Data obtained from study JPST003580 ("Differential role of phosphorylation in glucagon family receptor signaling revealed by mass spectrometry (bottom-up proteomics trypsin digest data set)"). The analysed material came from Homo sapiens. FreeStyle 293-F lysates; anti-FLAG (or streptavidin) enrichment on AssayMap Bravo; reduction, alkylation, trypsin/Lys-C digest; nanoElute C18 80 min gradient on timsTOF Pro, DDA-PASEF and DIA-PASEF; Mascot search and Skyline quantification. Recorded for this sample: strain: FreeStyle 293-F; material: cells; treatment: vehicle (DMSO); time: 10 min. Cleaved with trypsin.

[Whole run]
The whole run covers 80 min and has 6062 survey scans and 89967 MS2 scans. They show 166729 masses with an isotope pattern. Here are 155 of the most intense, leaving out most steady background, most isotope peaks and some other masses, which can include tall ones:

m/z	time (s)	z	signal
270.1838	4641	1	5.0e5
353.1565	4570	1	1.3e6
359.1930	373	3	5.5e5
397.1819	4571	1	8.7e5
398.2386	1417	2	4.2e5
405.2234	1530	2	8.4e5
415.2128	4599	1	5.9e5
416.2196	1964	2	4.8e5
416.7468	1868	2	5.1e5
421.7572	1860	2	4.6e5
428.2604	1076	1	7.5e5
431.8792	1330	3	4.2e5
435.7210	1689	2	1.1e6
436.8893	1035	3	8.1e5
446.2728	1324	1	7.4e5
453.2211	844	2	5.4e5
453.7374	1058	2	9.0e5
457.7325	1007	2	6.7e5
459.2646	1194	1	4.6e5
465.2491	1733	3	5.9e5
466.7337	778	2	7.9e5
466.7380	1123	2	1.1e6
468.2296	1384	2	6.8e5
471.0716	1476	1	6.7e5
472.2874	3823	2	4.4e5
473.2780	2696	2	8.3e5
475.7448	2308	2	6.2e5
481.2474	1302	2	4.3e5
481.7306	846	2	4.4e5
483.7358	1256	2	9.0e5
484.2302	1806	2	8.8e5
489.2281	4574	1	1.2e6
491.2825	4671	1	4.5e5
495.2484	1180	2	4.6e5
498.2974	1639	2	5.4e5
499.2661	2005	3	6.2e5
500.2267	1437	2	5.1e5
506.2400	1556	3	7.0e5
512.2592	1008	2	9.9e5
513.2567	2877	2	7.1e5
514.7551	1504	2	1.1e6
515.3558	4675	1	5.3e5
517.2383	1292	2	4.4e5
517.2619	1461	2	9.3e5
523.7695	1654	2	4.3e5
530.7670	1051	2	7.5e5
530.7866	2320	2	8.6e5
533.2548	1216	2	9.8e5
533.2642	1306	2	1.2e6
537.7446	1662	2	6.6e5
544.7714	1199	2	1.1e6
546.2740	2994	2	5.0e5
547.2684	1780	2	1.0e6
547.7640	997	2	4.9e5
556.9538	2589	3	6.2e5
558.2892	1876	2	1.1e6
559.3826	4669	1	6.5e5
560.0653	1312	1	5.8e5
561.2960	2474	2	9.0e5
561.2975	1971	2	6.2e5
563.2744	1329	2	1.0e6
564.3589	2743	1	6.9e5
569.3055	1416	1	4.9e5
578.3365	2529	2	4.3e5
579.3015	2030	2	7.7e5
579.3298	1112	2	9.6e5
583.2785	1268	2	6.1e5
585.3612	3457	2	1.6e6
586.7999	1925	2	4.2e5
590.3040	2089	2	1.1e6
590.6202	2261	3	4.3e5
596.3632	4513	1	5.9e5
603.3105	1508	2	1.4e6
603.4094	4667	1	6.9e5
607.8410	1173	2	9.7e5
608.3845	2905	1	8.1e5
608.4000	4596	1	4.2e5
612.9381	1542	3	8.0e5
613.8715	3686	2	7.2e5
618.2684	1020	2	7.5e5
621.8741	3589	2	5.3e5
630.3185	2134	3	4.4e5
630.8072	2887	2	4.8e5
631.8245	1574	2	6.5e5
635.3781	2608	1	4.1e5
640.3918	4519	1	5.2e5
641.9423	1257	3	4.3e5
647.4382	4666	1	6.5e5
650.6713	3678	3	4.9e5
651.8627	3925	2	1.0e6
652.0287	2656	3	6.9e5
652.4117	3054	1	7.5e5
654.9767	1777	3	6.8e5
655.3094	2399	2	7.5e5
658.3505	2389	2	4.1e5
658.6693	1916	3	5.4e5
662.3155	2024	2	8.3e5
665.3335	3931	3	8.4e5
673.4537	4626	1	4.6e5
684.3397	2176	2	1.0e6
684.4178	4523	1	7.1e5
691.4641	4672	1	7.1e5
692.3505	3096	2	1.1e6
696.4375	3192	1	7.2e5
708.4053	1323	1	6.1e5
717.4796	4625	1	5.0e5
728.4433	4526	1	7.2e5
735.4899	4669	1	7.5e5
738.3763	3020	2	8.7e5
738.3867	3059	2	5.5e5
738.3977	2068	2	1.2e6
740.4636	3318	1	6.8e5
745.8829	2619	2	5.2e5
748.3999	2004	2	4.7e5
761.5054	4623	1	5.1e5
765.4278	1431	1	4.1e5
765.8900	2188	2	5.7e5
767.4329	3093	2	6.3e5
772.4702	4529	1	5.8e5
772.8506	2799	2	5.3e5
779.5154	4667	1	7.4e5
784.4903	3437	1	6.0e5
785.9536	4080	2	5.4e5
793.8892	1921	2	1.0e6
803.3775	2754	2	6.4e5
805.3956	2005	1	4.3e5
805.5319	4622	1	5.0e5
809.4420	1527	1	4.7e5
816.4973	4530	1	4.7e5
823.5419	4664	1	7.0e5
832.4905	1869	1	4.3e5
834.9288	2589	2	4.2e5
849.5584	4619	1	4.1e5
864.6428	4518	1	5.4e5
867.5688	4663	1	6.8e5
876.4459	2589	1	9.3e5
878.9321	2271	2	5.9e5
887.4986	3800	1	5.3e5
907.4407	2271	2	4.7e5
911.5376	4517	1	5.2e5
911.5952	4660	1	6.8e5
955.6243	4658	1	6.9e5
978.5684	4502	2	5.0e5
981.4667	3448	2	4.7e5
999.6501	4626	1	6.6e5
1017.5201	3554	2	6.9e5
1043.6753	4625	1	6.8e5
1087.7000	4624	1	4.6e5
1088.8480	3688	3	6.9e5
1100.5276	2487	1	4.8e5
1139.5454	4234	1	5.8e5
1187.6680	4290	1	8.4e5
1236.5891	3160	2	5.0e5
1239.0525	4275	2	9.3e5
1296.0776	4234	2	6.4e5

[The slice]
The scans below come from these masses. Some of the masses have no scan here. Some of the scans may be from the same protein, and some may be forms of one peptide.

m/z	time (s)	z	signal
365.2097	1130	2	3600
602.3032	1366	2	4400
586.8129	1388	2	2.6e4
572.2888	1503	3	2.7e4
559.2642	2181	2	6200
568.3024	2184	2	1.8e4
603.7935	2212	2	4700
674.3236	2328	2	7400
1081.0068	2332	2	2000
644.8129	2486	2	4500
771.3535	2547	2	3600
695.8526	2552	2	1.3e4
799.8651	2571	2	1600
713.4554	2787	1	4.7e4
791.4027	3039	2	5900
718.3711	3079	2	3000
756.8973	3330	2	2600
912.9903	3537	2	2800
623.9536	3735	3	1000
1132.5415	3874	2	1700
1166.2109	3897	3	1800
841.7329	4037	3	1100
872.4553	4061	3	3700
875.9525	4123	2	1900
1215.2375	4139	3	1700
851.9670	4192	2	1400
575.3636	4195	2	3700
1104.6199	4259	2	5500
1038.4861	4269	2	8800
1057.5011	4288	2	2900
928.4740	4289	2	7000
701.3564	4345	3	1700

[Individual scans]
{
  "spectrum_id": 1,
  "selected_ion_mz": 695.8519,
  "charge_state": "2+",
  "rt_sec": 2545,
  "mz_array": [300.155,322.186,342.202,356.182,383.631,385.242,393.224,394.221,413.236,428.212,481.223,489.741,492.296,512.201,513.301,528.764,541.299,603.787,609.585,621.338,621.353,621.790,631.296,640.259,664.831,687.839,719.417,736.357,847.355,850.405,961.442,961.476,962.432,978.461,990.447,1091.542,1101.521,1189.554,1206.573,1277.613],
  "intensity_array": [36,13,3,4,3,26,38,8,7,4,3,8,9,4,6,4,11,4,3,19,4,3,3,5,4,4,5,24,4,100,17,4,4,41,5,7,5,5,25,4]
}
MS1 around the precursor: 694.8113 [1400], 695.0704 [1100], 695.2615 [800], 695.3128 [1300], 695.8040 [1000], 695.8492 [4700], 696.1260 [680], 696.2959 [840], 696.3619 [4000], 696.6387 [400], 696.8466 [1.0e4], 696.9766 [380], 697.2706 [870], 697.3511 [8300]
Sequence: LADLQNDEVAFR
Confidence: 0.99
Also possible: none in contention
From: Small ribosomal subunit protein eS1 (RPS3A, P61247)
Annotation:
y7: 850.405
y8: 978.461
y3: 393.224
b3: 300.155
a4: 385.242
y10: 1206.573
y6: 736.357
y5: 621.338
y8-NH3: 961.442
y2: 322.186
b5: 541.299
y4: 492.296
y8²⁺: 489.741
b4: 413.236
y9: 1091.542
a5: 513.301
y10-NH3: 1189.554
y11: 1277.613
internal ADLQ: 428.212
y10²⁺: 603.787
y8-NH3²⁺: 481.223

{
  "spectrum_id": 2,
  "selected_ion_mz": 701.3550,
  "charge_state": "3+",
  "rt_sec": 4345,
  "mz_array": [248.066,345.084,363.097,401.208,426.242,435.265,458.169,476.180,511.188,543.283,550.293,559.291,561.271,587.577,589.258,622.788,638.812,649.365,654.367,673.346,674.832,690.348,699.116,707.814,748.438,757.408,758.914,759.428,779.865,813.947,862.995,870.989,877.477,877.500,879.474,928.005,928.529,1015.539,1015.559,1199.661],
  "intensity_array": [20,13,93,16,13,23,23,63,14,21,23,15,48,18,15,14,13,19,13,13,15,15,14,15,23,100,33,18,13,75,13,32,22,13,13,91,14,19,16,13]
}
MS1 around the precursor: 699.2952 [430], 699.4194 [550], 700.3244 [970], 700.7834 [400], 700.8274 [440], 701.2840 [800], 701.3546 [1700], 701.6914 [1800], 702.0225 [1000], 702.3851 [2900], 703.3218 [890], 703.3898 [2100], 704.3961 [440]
Sequence: SC[Carbamidomethyl]DLITDVALHEVVDLFR
Confidence: 0.99
Also possible: none in contention
From: Translation initiation factor eIF2B subunit gamma (EIF2B3, Q9NR50)
Annotation:
y13²⁺: 757.408
b3: 363.097
y16²⁺: 928.005
y14²⁺: 813.947
b4: 476.180
a5: 561.271
y3: 435.265
b4-H2O: 458.169
y6: 748.438
y4: 550.293
y7: 877.477
b2: 248.066
y5: 649.365
b5: 589.258
b3-H2O: 345.084

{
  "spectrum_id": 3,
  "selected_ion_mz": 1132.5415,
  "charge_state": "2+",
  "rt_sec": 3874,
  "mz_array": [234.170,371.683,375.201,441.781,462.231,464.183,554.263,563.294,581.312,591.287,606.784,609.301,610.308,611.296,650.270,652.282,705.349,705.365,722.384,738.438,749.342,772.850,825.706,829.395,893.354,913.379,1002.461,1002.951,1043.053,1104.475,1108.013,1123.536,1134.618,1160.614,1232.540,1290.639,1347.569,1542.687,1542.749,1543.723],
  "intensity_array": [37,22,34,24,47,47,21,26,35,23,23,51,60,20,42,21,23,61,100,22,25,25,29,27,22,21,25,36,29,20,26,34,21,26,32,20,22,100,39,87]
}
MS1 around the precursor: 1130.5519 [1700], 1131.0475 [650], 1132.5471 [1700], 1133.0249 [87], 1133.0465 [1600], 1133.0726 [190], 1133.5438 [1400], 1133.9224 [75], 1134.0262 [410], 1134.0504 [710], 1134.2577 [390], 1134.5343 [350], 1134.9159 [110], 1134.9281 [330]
Sequence: IFNSFLPVNQPEEVWC[Carbamidomethyl]ER
Confidence: 0.99
Also possible: none in contention
From: Condensin-2 complex subunit G2 (NCAPG2, Q86XI2)
Annotation:
b6: 722.384
y12: 1542.687
b6-NH3: 705.365
b5: 609.301
b4: 462.231
y3: 464.183
y4: 650.270
b3: 375.201
precursor-H2O²⁺: 1123.536
y9: 1232.540
b10: 1160.614
y5: 749.342
y16²⁺: 1002.461
b5-H2O: 591.287
y8: 1104.475

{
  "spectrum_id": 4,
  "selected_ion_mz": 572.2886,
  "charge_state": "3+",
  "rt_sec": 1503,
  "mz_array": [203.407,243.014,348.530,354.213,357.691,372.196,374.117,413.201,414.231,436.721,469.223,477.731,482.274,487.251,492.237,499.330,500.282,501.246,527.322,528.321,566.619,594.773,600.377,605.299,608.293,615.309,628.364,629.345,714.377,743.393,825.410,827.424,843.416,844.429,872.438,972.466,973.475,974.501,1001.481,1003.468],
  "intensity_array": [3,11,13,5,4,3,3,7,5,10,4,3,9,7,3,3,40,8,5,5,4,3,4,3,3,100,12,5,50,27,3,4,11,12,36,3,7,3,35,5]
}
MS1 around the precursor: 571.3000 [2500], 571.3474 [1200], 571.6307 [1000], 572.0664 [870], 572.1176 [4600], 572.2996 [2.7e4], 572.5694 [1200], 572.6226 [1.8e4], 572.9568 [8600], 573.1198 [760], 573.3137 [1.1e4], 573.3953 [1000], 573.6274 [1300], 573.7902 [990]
Sequence: none found

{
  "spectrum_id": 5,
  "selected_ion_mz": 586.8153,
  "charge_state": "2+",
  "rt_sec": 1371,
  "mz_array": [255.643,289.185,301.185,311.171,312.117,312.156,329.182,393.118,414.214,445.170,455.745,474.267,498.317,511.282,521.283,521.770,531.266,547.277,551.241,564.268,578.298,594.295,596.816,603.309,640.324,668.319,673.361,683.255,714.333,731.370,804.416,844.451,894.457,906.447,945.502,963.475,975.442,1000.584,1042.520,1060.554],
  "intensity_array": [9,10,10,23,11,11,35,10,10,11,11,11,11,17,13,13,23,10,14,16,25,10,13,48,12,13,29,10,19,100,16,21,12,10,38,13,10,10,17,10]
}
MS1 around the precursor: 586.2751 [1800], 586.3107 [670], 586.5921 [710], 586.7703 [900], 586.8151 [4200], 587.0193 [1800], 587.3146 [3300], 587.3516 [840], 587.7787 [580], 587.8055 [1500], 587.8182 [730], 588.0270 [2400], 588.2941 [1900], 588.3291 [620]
Sequence: LNTLQENVNK
Confidence: 0.99
Also possible: none in contention
From: Exportin-5 (XPO5, Q9HAV4)
Annotation:
y6: 731.370
y5: 603.309
y8: 945.502
b3: 329.182
precursor-NH3²⁺: 578.298
b3-H2O: 311.171
y7: 844.451
y9-NH3: 1042.520
y4: 474.267
b3-NH3: 312.156
a3: 301.185
y7-NH3²⁺: 414.214

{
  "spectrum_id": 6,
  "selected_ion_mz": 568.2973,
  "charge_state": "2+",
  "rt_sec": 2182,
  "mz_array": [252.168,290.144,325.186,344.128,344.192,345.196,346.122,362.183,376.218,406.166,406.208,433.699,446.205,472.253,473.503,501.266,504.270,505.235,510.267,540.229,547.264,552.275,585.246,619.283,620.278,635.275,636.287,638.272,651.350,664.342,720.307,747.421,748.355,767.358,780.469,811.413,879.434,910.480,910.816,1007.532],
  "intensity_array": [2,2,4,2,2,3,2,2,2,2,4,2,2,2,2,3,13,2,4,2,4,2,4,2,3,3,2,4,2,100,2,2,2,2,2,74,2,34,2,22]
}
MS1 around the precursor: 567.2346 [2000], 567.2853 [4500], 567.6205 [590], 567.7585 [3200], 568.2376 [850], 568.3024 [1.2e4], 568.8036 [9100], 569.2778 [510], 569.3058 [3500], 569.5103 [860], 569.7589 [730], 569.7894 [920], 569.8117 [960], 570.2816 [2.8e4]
Sequence: QPVFAM[Oxidation]TGLR
Confidence: 0.75
Also possible: none in contention
From: Acylglycerol kinase, mitochondrial (AGK, Q53H12), if the peptide is right
Annotation:
y6: 664.342
y7: 811.413
y8: 910.480
y9: 1007.532
y9²⁺: 504.270
y7²⁺: 406.208
b3: 325.186
b4: 472.253

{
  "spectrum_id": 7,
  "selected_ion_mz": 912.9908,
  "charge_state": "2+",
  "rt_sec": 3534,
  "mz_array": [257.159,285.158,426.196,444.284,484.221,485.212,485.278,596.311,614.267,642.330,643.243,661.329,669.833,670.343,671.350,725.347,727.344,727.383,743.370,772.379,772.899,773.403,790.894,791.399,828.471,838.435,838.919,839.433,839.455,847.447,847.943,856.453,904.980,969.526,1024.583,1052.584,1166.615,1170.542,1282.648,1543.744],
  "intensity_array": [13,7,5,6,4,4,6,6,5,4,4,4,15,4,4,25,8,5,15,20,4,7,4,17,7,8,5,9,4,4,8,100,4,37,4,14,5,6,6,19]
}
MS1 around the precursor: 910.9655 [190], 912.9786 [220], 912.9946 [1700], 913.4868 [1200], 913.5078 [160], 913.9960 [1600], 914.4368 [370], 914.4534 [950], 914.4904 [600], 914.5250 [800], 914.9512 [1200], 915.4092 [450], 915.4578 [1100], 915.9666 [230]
Sequence: TLNREEIPVNDGIELL
Confidence: 0.99
Also possible: none in contention
From: Exportin-5 (XPO5, Q9HAV4)
Annotation:
b7: 856.453
y9: 969.526
b6-H2O: 725.347
b6: 743.370
b12²⁺: 669.833
b9: 1052.584
b7-NH3: 839.433
b15²⁺ 13C: 847.943
b7-H2O: 838.435
y7: 773.403
b5-H2O: 596.311
b4: 485.278
b15-NH3²⁺: 838.919
b10: 1166.615
internal PVND: 426.196
b12-NH3²⁺: 661.329
a9: 1024.583
b15²⁺: 847.447
b14²⁺: 790.894

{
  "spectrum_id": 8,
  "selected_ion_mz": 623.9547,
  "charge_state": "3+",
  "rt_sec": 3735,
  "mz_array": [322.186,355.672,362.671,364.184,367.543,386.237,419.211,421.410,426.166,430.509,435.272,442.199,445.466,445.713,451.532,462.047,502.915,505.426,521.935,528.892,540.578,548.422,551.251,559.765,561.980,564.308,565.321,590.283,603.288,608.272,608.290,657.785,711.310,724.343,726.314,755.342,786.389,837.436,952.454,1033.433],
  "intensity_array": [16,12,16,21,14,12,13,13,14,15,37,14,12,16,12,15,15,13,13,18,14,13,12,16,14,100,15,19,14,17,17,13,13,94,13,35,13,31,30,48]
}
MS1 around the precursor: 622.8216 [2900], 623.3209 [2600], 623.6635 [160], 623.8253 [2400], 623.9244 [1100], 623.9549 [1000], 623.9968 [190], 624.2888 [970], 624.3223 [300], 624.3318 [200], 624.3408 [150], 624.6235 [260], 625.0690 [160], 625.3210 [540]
Sequence: GDIHGQFYDLC[Carbamidomethyl]ELFR
Confidence: 0.99
Also possible: none in contention
From: Serine/threonine-protein phosphatase 6 catalytic subunit (PPP6C, O00743)
Annotation:
y4: 564.308
y5: 724.343
b9: 1033.433
y3: 435.272
b7: 755.342
y6: 837.436
y7: 952.454
b6: 608.272
y2: 322.186
y5²⁺: 362.671
internal FYD: 426.166
y6²⁺: 419.211

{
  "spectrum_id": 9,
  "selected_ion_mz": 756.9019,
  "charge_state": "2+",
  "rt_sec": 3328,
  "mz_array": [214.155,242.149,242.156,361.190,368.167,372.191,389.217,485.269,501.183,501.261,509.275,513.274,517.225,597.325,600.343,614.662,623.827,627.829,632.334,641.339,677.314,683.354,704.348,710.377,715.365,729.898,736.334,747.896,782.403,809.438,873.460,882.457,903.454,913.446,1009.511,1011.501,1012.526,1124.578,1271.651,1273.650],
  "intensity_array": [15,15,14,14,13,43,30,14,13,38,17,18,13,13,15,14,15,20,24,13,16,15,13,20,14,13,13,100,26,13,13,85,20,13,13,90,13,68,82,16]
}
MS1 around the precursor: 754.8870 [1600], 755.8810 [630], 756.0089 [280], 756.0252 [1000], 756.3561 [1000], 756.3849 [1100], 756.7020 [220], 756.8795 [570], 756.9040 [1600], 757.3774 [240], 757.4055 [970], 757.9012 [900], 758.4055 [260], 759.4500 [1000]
Sequence: QLFLETADLYATK
Confidence: 0.90
Also possible: none in contention
From: Golgi pH regulator A (GPR89A, B7ZAQ6)
Annotation:
precursor-H2O²⁺: 747.896
y9: 1011.501
y8: 882.457
y11: 1271.651
y10: 1124.578
b3-NH3: 372.191
b3: 389.217
y6: 710.377
a2: 214.155
b2: 242.149
b4-NH3: 485.269
b6-NH3: 715.365

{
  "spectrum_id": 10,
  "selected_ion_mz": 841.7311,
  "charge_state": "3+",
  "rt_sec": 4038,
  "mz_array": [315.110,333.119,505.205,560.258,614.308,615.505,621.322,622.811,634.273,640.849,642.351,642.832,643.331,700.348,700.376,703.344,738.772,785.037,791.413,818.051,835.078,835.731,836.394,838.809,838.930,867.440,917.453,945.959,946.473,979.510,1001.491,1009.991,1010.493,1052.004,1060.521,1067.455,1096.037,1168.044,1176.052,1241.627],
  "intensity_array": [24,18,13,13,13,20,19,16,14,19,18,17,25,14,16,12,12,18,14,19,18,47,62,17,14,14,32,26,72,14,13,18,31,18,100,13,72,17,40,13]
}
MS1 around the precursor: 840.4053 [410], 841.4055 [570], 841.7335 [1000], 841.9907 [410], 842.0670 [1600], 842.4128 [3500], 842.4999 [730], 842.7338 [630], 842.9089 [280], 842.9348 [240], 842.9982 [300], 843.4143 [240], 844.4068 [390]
Sequence: ATC[Carbamidomethyl]ATQGTGLYDGLDWLSHELSK
Confidence: 0.90
Also possible: none in contention
From: ADP-ribosylation factor 5 (ARF5, P84085)
Annotation:
y19²⁺: 1060.521
y20²⁺: 1096.037
precursor-H2O³⁺: 835.731
y21²⁺: 1176.052
y16²⁺: 917.453
y18²⁺ 13C: 1010.493
y17²⁺: 945.959
y11²⁺ 13C: 643.331
b3-H2O: 315.110
y22³⁺: 818.051
y19-NH3²⁺: 1052.004
b3: 333.119
y18²⁺: 1009.991
y11²⁺: 642.832
y12²⁺: 700.348
b5: 505.205
y18-NH3²⁺: 1001.491

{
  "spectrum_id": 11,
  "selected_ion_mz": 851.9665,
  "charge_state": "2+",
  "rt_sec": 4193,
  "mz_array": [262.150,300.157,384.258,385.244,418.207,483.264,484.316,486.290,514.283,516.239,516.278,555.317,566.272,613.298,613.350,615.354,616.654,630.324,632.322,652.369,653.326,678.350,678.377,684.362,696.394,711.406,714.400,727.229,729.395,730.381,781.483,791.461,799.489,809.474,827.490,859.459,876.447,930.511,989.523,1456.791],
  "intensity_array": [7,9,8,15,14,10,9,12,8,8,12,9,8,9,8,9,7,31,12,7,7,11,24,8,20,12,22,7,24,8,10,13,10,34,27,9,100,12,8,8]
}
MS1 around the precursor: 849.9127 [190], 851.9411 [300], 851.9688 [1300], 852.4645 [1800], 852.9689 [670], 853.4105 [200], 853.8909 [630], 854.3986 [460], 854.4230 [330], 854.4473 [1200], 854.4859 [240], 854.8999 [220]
Sequence: LGEIVTTIPTIGFNVE
Confidence: 0.90
Also possible: none in contention
From: ADP-ribosylation factor 4 (ARF4, P18085) (or a close relative)
Annotation:
y8: 876.447
b8-H2O: 809.474
internal PTIGFN: 630.324
b8: 827.490
b7: 714.400
b7-H2O: 696.394
internal GFNV: 418.207
internal PTIGF: 516.278
y6: 678.350
a8: 799.489
b3: 300.157
b6: 613.350
b14: 1456.791
y9: 989.523

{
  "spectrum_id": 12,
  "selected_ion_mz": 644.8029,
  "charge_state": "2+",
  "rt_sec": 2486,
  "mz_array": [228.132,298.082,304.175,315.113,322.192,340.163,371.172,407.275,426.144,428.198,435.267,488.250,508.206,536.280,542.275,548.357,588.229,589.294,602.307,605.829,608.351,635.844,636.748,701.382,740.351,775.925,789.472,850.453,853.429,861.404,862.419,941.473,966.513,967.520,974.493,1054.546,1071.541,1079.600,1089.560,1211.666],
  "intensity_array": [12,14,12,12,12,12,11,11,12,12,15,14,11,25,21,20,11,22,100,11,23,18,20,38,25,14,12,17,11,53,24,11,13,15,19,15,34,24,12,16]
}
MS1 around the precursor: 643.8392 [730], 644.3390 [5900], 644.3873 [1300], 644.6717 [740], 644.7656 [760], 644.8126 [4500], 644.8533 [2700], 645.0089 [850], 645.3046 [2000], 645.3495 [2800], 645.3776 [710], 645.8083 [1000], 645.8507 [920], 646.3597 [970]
Sequence: [Carbamidomethyl]-C[Carbamidomethyl]PIC[Carbamidomethyl]VPC[Carbamidomethyl]GLR
Confidence: 0.90
Also possible: none in contention
From: Exportin-5 (XPO5, Q9HAV4)
Annotation:
y5: 602.307
y7: 861.404
y6: 701.382
y9: 1071.541
y9²⁺: 536.280
y8: 974.493
b2: 315.113
b3: 428.198
b4: 588.229

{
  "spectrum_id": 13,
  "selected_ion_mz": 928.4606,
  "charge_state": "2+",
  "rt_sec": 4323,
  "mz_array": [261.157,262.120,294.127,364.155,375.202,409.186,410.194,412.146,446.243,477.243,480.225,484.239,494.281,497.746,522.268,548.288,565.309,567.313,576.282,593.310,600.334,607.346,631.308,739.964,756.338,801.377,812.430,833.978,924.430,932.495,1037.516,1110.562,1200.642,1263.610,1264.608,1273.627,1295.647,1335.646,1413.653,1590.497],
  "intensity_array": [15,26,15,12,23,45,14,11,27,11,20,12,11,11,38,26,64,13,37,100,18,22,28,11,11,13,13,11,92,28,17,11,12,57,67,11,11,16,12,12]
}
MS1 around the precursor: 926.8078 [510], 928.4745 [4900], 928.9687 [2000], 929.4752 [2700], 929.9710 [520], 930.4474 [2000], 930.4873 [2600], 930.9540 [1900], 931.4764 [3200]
Sequence: FNFLAPELPAVSEFSTS
Confidence: 0.99
Also possible: none in contention
From: Trifunctional enzyme subunit beta, mitochondrial (HADHB, P55084)
Annotation:
b5: 593.310
y9: 924.430
y12 13C: 1264.608
a5: 565.309
y12: 1263.610
b3: 409.186
b4: 522.268
b5-NH3: 576.282
internal PAVSEF: 631.308
b8: 932.495
internal NFLA: 446.243
b2: 262.120
internal NFL: 375.202
internal PELPAV: 607.346
y10: 1037.516
y3: 294.127
internal PAVSE: 484.239
y7: 756.338

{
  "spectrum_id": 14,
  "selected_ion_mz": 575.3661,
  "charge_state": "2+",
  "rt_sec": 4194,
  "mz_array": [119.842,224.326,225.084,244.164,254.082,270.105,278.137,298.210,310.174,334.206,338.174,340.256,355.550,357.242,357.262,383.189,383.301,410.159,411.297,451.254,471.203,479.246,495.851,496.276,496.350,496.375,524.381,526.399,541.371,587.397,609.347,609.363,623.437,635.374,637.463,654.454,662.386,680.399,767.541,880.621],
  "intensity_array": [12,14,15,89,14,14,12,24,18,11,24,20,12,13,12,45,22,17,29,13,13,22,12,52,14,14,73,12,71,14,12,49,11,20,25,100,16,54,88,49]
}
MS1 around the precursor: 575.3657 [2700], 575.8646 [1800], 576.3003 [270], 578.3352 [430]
Sequence: [Carbamidomethyl]-DPLLLAIIPK
Confidence: 0.70
Also possible: none in contention
From: Exportin-5 (XPO5, Q9HAV4), if the peptide is right
Annotation:
y6: 654.454
y2: 244.164
y7: 767.541
y5: 541.371
b6: 680.399
b4: 496.276
b5: 609.363
y8: 880.621
b3: 383.189
internal LLLA: 411.297
internal LLA: 298.210
b6-H2O: 662.386
b2: 270.105

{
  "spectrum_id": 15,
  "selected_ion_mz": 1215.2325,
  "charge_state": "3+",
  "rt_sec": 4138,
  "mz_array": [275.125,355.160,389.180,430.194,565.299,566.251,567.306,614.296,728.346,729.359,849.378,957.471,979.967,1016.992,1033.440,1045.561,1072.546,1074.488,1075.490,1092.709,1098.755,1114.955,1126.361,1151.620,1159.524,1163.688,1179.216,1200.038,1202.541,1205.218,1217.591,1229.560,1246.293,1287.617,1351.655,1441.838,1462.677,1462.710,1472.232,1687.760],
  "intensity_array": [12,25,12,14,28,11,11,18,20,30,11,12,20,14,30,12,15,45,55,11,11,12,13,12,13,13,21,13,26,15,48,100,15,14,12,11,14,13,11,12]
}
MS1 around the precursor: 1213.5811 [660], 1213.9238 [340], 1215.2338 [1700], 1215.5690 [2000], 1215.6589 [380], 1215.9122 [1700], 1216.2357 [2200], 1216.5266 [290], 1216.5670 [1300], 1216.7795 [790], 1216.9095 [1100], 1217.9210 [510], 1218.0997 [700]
Sequence: FGYGYGPYQPVPEQPLYPQPYQPQYQQYTF
Confidence: 0.90
Also possible: none in contention
From: Statherin (STATH, P02808)
Annotation:
b11: 1229.560
y8 13C: 1075.490
y8: 1074.488
b9: 1033.440
internal PEQPL: 565.299
y9: 1202.541
internal PEQ: 355.160
internal PQPYQ: 614.296
y3: 430.194
y11: 1462.677
internal PYQ: 389.180
y13: 1687.760
y6: 849.378

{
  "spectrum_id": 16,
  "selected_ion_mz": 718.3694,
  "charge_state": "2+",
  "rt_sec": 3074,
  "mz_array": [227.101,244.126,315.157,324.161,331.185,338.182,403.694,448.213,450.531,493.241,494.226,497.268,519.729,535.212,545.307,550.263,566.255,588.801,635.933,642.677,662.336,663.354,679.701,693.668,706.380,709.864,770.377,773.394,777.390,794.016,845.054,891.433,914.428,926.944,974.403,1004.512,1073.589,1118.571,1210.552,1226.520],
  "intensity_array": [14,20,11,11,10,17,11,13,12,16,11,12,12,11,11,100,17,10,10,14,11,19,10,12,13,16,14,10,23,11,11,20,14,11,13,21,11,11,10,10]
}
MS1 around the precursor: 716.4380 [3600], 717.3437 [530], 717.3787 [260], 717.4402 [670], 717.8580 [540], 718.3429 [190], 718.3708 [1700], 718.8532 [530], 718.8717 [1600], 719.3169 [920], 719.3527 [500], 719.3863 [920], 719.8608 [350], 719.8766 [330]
Sequence: AFVNLNNIPDYR
Confidence: 0.99
Also possible: none in contention
From: Exportin-5 (XPO5, Q9HAV4)
Annotation:
y4: 550.263
y6: 777.390
y8: 1004.512
y7: 891.433
y5: 663.354
y2: 338.182
precursor-NH3²⁺: 709.864
b5: 545.307
y9: 1118.571
b7: 773.394

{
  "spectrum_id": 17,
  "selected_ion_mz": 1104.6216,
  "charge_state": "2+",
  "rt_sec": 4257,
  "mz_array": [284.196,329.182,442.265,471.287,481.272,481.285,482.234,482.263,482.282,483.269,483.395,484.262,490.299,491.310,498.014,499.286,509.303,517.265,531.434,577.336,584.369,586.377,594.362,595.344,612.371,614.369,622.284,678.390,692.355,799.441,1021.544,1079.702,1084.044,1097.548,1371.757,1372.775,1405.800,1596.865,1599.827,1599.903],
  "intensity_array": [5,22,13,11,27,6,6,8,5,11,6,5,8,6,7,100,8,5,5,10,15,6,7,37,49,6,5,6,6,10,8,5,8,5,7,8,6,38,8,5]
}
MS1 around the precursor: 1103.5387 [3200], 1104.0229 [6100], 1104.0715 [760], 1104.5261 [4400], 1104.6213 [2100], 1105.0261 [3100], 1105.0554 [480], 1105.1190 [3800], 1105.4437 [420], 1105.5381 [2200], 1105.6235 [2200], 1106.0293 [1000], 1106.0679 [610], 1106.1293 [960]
Sequence: [Carbamidomethyl]-SAILGLPQPLLELNDSPVFK
Confidence: 0.35
Also possible: none in contention
From: Exportin-5 (XPO5, Q9HAV4), if the peptide is right
Annotation:
b5: 499.286
b6: 612.371
y14: 1596.865
b5-H2O: 481.272
b3: 329.182
b4: 442.265
y5: 577.336
y4: 490.299
y12: 1371.757
b6-H2O: 594.362
y6: 692.355
internal ILG: 284.196

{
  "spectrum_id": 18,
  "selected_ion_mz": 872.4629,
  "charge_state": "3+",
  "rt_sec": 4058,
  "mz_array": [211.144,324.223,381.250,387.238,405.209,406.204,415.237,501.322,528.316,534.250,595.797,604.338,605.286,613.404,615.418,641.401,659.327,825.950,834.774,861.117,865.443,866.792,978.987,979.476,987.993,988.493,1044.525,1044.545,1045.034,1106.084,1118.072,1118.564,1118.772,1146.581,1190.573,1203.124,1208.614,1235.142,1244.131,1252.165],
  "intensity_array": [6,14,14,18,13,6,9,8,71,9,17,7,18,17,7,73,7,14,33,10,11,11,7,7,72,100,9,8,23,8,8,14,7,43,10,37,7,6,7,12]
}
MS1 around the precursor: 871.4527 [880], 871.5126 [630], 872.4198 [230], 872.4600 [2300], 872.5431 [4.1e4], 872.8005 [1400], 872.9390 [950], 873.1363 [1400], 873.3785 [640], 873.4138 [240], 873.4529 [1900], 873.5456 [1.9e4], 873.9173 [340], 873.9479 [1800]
Sequence: IPIGFIPLGETSSLSHTLFAESGNK
Confidence: 0.90
Also possible: none in contention
From: Acylglycerol kinase, mitochondrial (AGK, Q53H12)
Annotation:
y19²⁺ 13C: 988.493
b6: 641.401
y19²⁺: 987.993
b5: 528.316
y22²⁺: 1146.581
y23²⁺: 1203.124
y6: 605.286
y11²⁺: 595.797
a6: 613.404
b4: 381.250
b3: 324.223
y21²⁺ 13C: 1118.564
y4: 405.209
y8: 865.443
precursor-NH3³⁺: 866.792
y11: 1190.573
y5: 534.250
y20²⁺: 1044.525
internal PIGF: 415.237
b21²⁺: 1106.084
y21²⁺: 1118.072
y19-H2O²⁺: 978.987
y19-NH3²⁺: 979.476
b24²⁺: 1235.142
b2: 211.144

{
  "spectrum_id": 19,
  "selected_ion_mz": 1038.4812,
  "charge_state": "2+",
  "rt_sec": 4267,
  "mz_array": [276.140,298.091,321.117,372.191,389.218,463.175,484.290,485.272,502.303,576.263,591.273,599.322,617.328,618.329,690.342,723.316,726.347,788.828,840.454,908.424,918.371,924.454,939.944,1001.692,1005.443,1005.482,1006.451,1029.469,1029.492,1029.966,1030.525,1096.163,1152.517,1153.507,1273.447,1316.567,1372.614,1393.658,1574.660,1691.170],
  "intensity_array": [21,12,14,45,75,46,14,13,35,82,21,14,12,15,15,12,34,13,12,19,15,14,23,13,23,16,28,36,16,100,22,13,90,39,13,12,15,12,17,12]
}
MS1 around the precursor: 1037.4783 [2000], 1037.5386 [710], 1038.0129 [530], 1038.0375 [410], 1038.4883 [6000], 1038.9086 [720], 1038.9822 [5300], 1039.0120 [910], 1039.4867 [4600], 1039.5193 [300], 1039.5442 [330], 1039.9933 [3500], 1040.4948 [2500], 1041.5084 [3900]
Sequence: QFLLDSGYFSDNILC[Carbamidomethyl]HF
Confidence: 0.99
Also possible: none in contention
From: Mitochondrial 2-oxoglutarate/malate carrier protein (SLC25A11, Q02978)
Annotation:
precursor-NH3²⁺: 1029.966
y9: 1152.517
y4: 576.263
b3: 389.218
y3: 463.175
b3-NH3: 372.191
precursor-H2O²⁺: 1029.469
b4: 502.303
y8 13C: 1006.451
y8: 1005.443
y13: 1574.660
y11: 1372.614
b5-H2O: 599.322
b4-H2O: 484.290
b8: 924.454
b4-NH3: 485.272
b5: 617.328

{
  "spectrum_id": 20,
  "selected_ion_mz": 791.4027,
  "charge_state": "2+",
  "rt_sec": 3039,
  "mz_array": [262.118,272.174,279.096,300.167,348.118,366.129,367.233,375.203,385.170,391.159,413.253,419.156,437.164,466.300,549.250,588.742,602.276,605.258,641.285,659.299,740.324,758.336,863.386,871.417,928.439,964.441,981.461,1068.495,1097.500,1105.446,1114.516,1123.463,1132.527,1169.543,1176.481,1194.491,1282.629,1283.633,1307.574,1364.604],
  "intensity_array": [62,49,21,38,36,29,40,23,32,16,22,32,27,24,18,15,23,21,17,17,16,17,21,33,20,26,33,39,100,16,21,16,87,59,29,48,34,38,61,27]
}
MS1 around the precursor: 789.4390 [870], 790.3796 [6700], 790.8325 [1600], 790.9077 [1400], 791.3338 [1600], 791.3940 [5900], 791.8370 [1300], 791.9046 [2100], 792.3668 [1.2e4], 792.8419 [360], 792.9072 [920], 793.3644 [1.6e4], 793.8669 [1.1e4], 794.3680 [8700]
Sequence: LWLTFMYFFWK
Confidence: 0.65
Also possible: none in contention
From: Golgi pH regulator A (GPR89A, B7ZAQ6), if the peptide is right
Annotation:
y8: 1169.543
a2: 272.174
y7: 1068.495
y9 13C: 1283.633
b2: 300.167
y9: 1282.629
b3: 413.253

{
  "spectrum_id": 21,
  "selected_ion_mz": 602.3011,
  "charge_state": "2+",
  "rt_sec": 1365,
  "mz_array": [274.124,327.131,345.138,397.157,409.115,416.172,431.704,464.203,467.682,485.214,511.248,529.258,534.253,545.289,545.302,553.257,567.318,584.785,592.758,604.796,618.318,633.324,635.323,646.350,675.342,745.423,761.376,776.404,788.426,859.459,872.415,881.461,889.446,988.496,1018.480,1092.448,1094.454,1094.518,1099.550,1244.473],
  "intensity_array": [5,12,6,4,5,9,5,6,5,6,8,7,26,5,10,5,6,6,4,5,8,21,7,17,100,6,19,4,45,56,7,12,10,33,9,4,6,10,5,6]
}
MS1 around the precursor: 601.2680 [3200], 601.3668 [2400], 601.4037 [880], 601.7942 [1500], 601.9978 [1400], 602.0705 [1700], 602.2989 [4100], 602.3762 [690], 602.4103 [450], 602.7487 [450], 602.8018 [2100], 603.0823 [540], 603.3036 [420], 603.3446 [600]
Sequence: NTEAIGNEVTR
Confidence: 0.99
Also possible: none in contention
From: Phosphatidylinositol 4-kinase alpha (PI4KA, P42356)
Annotation:
y6: 675.342
y8: 859.459
y7: 788.426
y9: 988.496
b3-H2O: 327.131
b4: 416.172
b5-H2O: 511.248
y5: 618.318
b5: 529.258
b3: 345.138
y10²⁺: 545.289

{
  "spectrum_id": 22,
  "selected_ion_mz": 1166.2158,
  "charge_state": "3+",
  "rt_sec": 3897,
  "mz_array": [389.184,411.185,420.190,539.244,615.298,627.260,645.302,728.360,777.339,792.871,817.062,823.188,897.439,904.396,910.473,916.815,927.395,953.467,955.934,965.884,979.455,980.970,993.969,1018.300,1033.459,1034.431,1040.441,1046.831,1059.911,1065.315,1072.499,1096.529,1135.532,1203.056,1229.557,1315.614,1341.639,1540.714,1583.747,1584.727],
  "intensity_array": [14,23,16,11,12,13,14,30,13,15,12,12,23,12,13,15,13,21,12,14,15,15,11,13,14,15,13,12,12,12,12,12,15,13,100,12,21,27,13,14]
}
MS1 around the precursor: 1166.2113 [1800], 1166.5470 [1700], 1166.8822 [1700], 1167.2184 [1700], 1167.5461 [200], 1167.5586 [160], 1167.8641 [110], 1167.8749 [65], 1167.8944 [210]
Relative to scan 15, this peptide measures about 147.05 Da lighter. The peaks in common include scan 15's b9 and b11. Shifted by that mass: scan 15's y11 to 1315.614 (y10 here), y13 to 1540.714 (y12 here).
Sequence: FGYGYGPYQPVPEQPLYPQPYQPQYQQYT
Confidence: 0.90
Also possible: none in contention
From: Statherin (STATH, P02808)
Annotation:
b11: 1229.557
internal PEQPLY: 728.360
y12: 1540.714
y3: 411.185
internal QYQ: 420.190
internal PYQ: 389.184
b9: 1033.459
internal PQYQQ: 645.302
b6-H2O: 627.260
b14: 1583.747
y10: 1315.614
y4: 539.244

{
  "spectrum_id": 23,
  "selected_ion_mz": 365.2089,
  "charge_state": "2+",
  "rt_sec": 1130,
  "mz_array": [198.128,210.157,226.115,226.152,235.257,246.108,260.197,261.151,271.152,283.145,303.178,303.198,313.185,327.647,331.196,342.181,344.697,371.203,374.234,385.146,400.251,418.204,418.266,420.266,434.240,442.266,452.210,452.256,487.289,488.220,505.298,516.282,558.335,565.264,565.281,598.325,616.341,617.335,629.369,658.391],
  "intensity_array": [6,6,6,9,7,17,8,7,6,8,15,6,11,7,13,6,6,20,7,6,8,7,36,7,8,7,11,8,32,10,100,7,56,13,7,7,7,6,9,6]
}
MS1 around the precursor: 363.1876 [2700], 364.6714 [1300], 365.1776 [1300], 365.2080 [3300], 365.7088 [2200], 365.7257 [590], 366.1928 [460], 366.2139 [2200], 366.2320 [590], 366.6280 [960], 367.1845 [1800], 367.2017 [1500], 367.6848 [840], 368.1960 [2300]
Sequence: no confident match

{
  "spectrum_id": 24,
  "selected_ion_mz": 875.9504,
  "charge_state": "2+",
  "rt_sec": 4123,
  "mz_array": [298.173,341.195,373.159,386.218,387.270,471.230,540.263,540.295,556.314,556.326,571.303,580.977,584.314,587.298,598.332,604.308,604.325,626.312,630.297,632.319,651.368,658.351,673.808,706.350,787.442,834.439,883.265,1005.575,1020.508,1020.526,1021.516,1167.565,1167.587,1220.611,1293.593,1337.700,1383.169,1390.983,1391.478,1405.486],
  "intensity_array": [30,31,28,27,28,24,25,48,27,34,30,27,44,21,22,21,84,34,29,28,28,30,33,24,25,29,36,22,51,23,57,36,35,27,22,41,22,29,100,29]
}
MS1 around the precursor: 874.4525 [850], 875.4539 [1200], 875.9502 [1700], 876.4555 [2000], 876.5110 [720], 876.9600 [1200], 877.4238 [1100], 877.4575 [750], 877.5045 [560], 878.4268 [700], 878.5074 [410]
Sequence: AVWGGLFSTIDC[Carbamidomethyl]GLVR
Confidence: 0.90
Also possible: none in contention
From: Mitochondrial import inner membrane translocase subunit Tim17-B (TIMM17B, O60830)
Annotation:
y5: 604.325
y9 13C: 1021.516
y9: 1020.508
b6: 584.314
y12: 1337.700
y10: 1167.587
a6: 556.326
y3: 387.270
y11-NH3²⁺: 632.319
b5: 471.230
y5-NH3: 587.298

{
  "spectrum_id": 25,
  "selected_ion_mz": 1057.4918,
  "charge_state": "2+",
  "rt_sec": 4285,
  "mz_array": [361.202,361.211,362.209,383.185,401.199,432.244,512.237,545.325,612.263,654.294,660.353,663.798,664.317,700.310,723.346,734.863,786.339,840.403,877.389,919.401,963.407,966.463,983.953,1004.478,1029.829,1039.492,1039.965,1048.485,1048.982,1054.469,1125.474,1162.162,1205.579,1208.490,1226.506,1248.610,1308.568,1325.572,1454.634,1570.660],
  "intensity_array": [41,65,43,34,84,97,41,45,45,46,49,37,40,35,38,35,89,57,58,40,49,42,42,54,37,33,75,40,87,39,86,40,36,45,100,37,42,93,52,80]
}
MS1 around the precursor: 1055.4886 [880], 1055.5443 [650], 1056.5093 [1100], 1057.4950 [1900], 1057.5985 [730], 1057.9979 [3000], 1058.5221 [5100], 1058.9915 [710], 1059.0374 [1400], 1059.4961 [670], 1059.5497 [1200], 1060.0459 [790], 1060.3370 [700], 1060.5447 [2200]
Sequence: AGPSMQQDFYTVEDLATQL
Confidence: 0.90
Also possible: none in contention
From: Exportin-5 (XPO5, Q9HAV4)
Annotation:
b11: 1226.506
y4: 432.244
b12: 1325.572
precursor-NH3²⁺: 1048.982
b10: 1125.474
internal DLAT: 401.199
y3: 361.211
b13: 1454.634
y6: 660.353
y5: 545.325
b11-H2O: 1208.490
b12-NH3: 1308.568
precursor-H2O²⁺: 1048.485
b7: 700.310

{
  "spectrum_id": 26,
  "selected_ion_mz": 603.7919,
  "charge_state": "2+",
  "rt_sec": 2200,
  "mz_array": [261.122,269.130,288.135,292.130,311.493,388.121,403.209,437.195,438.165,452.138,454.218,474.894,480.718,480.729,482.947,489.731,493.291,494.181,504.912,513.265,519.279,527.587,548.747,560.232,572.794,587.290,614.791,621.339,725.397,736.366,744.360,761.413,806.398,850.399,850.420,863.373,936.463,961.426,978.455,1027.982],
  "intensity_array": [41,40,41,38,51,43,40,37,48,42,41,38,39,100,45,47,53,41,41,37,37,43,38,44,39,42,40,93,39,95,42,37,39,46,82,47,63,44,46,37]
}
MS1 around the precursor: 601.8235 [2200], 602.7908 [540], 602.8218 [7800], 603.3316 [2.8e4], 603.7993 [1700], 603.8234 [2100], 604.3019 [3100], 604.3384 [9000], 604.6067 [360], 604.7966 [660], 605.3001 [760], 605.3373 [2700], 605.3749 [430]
Relative to scan 1, this peptide measures about 184.12 Da lighter. Recurring here: scan 1's y5, y6, y7, y8 and y8²⁺.
Sequence: DLQNDEVAFR
Confidence: 0.80
Also possible: none in contention
From: Small ribosomal subunit protein eS1 (RPS3A, P61247), if the peptide is right
Annotation:
y8-H2O²⁺: 480.729
y6: 736.366
y5: 621.339
y8²⁺: 489.731
y7: 850.399
y8: 978.455
y8-NH3: 961.426

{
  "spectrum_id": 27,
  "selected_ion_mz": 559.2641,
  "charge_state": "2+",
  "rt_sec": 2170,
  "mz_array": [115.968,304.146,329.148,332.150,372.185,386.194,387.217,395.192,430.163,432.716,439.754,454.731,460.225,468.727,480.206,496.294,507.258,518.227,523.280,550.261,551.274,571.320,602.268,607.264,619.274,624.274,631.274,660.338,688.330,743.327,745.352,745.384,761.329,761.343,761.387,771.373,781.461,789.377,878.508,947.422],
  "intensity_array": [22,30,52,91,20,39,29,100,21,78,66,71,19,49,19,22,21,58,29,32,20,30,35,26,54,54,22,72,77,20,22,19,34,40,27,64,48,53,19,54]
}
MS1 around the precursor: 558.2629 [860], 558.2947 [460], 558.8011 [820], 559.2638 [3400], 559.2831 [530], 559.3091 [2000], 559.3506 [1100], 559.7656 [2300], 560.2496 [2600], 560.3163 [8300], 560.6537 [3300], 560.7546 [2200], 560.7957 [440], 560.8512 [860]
Sequence: no confident match

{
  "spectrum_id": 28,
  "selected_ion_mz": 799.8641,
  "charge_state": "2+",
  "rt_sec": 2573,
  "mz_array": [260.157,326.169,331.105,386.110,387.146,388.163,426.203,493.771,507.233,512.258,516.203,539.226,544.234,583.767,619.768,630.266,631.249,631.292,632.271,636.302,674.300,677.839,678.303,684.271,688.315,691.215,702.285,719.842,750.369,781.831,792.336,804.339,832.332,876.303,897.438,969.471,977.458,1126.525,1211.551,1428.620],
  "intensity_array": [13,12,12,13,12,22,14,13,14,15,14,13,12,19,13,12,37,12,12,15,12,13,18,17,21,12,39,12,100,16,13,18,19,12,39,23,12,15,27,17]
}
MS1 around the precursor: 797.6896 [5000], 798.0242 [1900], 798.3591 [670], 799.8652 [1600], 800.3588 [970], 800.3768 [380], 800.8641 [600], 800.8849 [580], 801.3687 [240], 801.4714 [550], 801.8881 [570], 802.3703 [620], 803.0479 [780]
Sequence: [Carbamidomethyl]-LGC[Carbamidomethyl]QDAFPEVYDK
Confidence: 0.40
Also possible: none in contention
From: Delta(24)-sterol reductase (DHCR24, Q15392), if the peptide is right
Annotation:
y6: 750.369
b6: 702.285
y7: 897.438
b5: 631.249
y10: 1211.551
b3: 388.163
b7-NH3: 832.332
b6-H2O: 684.271
y12: 1428.620
internal PEV: 326.169

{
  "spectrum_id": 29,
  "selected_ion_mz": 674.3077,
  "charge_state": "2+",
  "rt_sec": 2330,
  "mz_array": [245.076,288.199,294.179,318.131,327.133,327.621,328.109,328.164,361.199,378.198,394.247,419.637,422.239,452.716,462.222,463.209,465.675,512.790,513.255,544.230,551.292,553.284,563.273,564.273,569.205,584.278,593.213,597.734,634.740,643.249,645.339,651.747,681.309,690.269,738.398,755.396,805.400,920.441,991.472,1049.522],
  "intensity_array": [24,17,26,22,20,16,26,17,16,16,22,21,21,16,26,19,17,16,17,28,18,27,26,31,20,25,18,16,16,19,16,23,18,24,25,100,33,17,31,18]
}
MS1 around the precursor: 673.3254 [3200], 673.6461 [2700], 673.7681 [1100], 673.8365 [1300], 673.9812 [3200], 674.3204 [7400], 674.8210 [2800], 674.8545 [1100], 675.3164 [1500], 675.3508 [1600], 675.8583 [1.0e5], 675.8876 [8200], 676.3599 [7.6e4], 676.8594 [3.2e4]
Sequence: [Carbamidomethyl]-ADGYEPPVQESV
Confidence: 0.35
Also possible: none in contention
From: Small ribosomal subunit protein eS1 (RPS3A, P61247), if the peptide is right
Annotation:
y7: 755.396
y4: 462.222
b6: 690.269
b5: 593.213

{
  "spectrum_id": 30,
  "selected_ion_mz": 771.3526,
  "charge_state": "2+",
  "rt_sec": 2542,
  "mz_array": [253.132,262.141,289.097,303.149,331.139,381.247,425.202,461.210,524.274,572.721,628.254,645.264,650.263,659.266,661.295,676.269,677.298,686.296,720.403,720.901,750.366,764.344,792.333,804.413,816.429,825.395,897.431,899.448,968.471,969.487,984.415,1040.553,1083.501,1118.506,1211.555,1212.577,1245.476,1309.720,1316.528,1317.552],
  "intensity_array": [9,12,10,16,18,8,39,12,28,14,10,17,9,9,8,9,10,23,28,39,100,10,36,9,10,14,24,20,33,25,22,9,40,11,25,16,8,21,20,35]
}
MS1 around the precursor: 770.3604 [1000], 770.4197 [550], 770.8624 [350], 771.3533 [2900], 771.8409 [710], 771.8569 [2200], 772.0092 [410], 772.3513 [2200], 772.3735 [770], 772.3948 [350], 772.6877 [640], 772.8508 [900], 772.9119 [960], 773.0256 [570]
Sequence: LGC[Carbamidomethyl]QDAFPEVYDK
Confidence: 0.99
Also possible: none in contention
From: Delta(24)-sterol reductase (DHCR24, Q15392)
Annotation:
y6: 750.366
y9: 1083.501
y3: 425.202
b7: 792.333
y8: 968.471
y4: 524.274
y10: 1211.555
y7: 897.431
y11²⁺: 686.296
b3: 331.139
b6: 645.264
a3: 303.149
y2: 262.141
y11-H2O²⁺: 677.298
internal C[Carbamidomethyl]Q: 289.097

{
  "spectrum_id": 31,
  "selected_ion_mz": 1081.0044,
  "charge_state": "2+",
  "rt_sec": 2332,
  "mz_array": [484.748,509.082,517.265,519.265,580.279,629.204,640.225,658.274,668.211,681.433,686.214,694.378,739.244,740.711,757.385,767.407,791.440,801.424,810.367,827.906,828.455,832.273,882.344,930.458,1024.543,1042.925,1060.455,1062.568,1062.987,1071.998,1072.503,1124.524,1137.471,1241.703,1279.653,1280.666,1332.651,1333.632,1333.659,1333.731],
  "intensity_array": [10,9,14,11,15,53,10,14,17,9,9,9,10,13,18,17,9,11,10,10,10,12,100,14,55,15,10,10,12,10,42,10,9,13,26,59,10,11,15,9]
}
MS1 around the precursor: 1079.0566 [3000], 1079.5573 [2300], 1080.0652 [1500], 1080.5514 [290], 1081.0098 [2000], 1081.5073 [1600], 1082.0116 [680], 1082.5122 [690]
Sequence: ADDPDDGPVPGTPGLPGSTGNPK
Confidence: 0.90
Also possible: none in contention
From: Protein spinster homolog 1 (SPNS1, Q9H2V7)
Annotation:
b9: 882.344
y11: 1024.543
b6: 629.204
precursor-NH3²⁺: 1072.503
y14: 1279.653
y8: 757.385
b7-H2O: 668.211
y20²⁺: 930.458
precursor-H2O²⁺: 1071.998
b12: 1137.471
b7: 686.214

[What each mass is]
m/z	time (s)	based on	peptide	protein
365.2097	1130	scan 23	unknown	-
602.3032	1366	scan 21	NTEAIGNEVTR	PI4KA
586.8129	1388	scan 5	LNTLQENVNK	XPO5
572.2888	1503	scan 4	unknown	-
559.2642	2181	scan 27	unknown	-
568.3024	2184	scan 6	QPVFAM[Oxidation]TGLR (uncertain)	AGK, if the peptide is right
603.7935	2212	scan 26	DLQNDEVAFR (uncertain)	RPS3A, if the peptide is right
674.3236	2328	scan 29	[Carbamidomethyl]-ADGYEPPVQESV (only a guess)	RPS3A, if the peptide is right
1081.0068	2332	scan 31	ADDPDDGPVPGTPGLPGSTGNPK	SPNS1
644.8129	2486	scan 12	[Carbamidomethyl]-C[Carbamidomethyl]PIC[Carbamidomethyl]VPC[Carbamidomethyl]GLR	XPO5
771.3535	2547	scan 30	LGC[Carbamidomethyl]QDAFPEVYDK	DHCR24
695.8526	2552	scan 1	LADLQNDEVAFR	RPS3A
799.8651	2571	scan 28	[Carbamidomethyl]-LGC[Carbamidomethyl]QDAFPEVYDK (only a guess)	DHCR24, if the peptide is right
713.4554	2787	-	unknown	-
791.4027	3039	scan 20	LWLTFMYFFWK (uncertain)	GPR89A, if the peptide is right
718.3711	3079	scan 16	AFVNLNNIPDYR	XPO5
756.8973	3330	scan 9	QLFLETADLYATK	GPR89A
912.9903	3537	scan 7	TLNREEIPVNDGIELL	XPO5
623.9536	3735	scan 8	GDIHGQFYDLC[Carbamidomethyl]ELFR	PPP6C
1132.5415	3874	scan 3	IFNSFLPVNQPEEVWC[Carbamidomethyl]ER	NCAPG2
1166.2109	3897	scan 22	FGYGYGPYQPVPEQPLYPQPYQPQYQQYT	STATH
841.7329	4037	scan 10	ATC[Carbamidomethyl]ATQGTGLYDGLDWLSHELSK	ARF5
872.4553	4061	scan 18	IPIGFIPLGETSSLSHTLFAESGNK	AGK
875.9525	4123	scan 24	AVWGGLFSTIDC[Carbamidomethyl]GLVR	TIMM17B
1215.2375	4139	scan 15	FGYGYGPYQPVPEQPLYPQPYQPQYQQYTF	STATH
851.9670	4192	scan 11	LGEIVTTIPTIGFNVE	ARF4 (or a close relative)
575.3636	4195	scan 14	[Carbamidomethyl]-DPLLLAIIPK (uncertain)	XPO5, if the peptide is right
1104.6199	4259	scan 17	[Carbamidomethyl]-SAILGLPQPLLELNDSPVFK (only a guess)	XPO5, if the peptide is right
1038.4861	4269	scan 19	QFLLDSGYFSDNILC[Carbamidomethyl]HF	SLC25A11
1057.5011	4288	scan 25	AGPSMQQDFYTVEDLATQL	XPO5
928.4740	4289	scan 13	FNFLAPELPAVSEFSTS	HADHB
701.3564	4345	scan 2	SC[Carbamidomethyl]DLITDVALHEVVDLFR	EIF2B3

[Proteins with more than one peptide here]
- Scans 5, 7, 12, 16 and 25: 5 peptides of Exportin-5 (XPO5, Q9HAV4). These scans cover residues 44-53, 194-203, 520-535, 854-872 and 876-887 of its 1204 residues. Scans 14 and 17 may belong here too.
- Scans 15 and 22: 2 peptides of Statherin (STATH, P02808). These scans cover residues 33-62 of its 62 residues.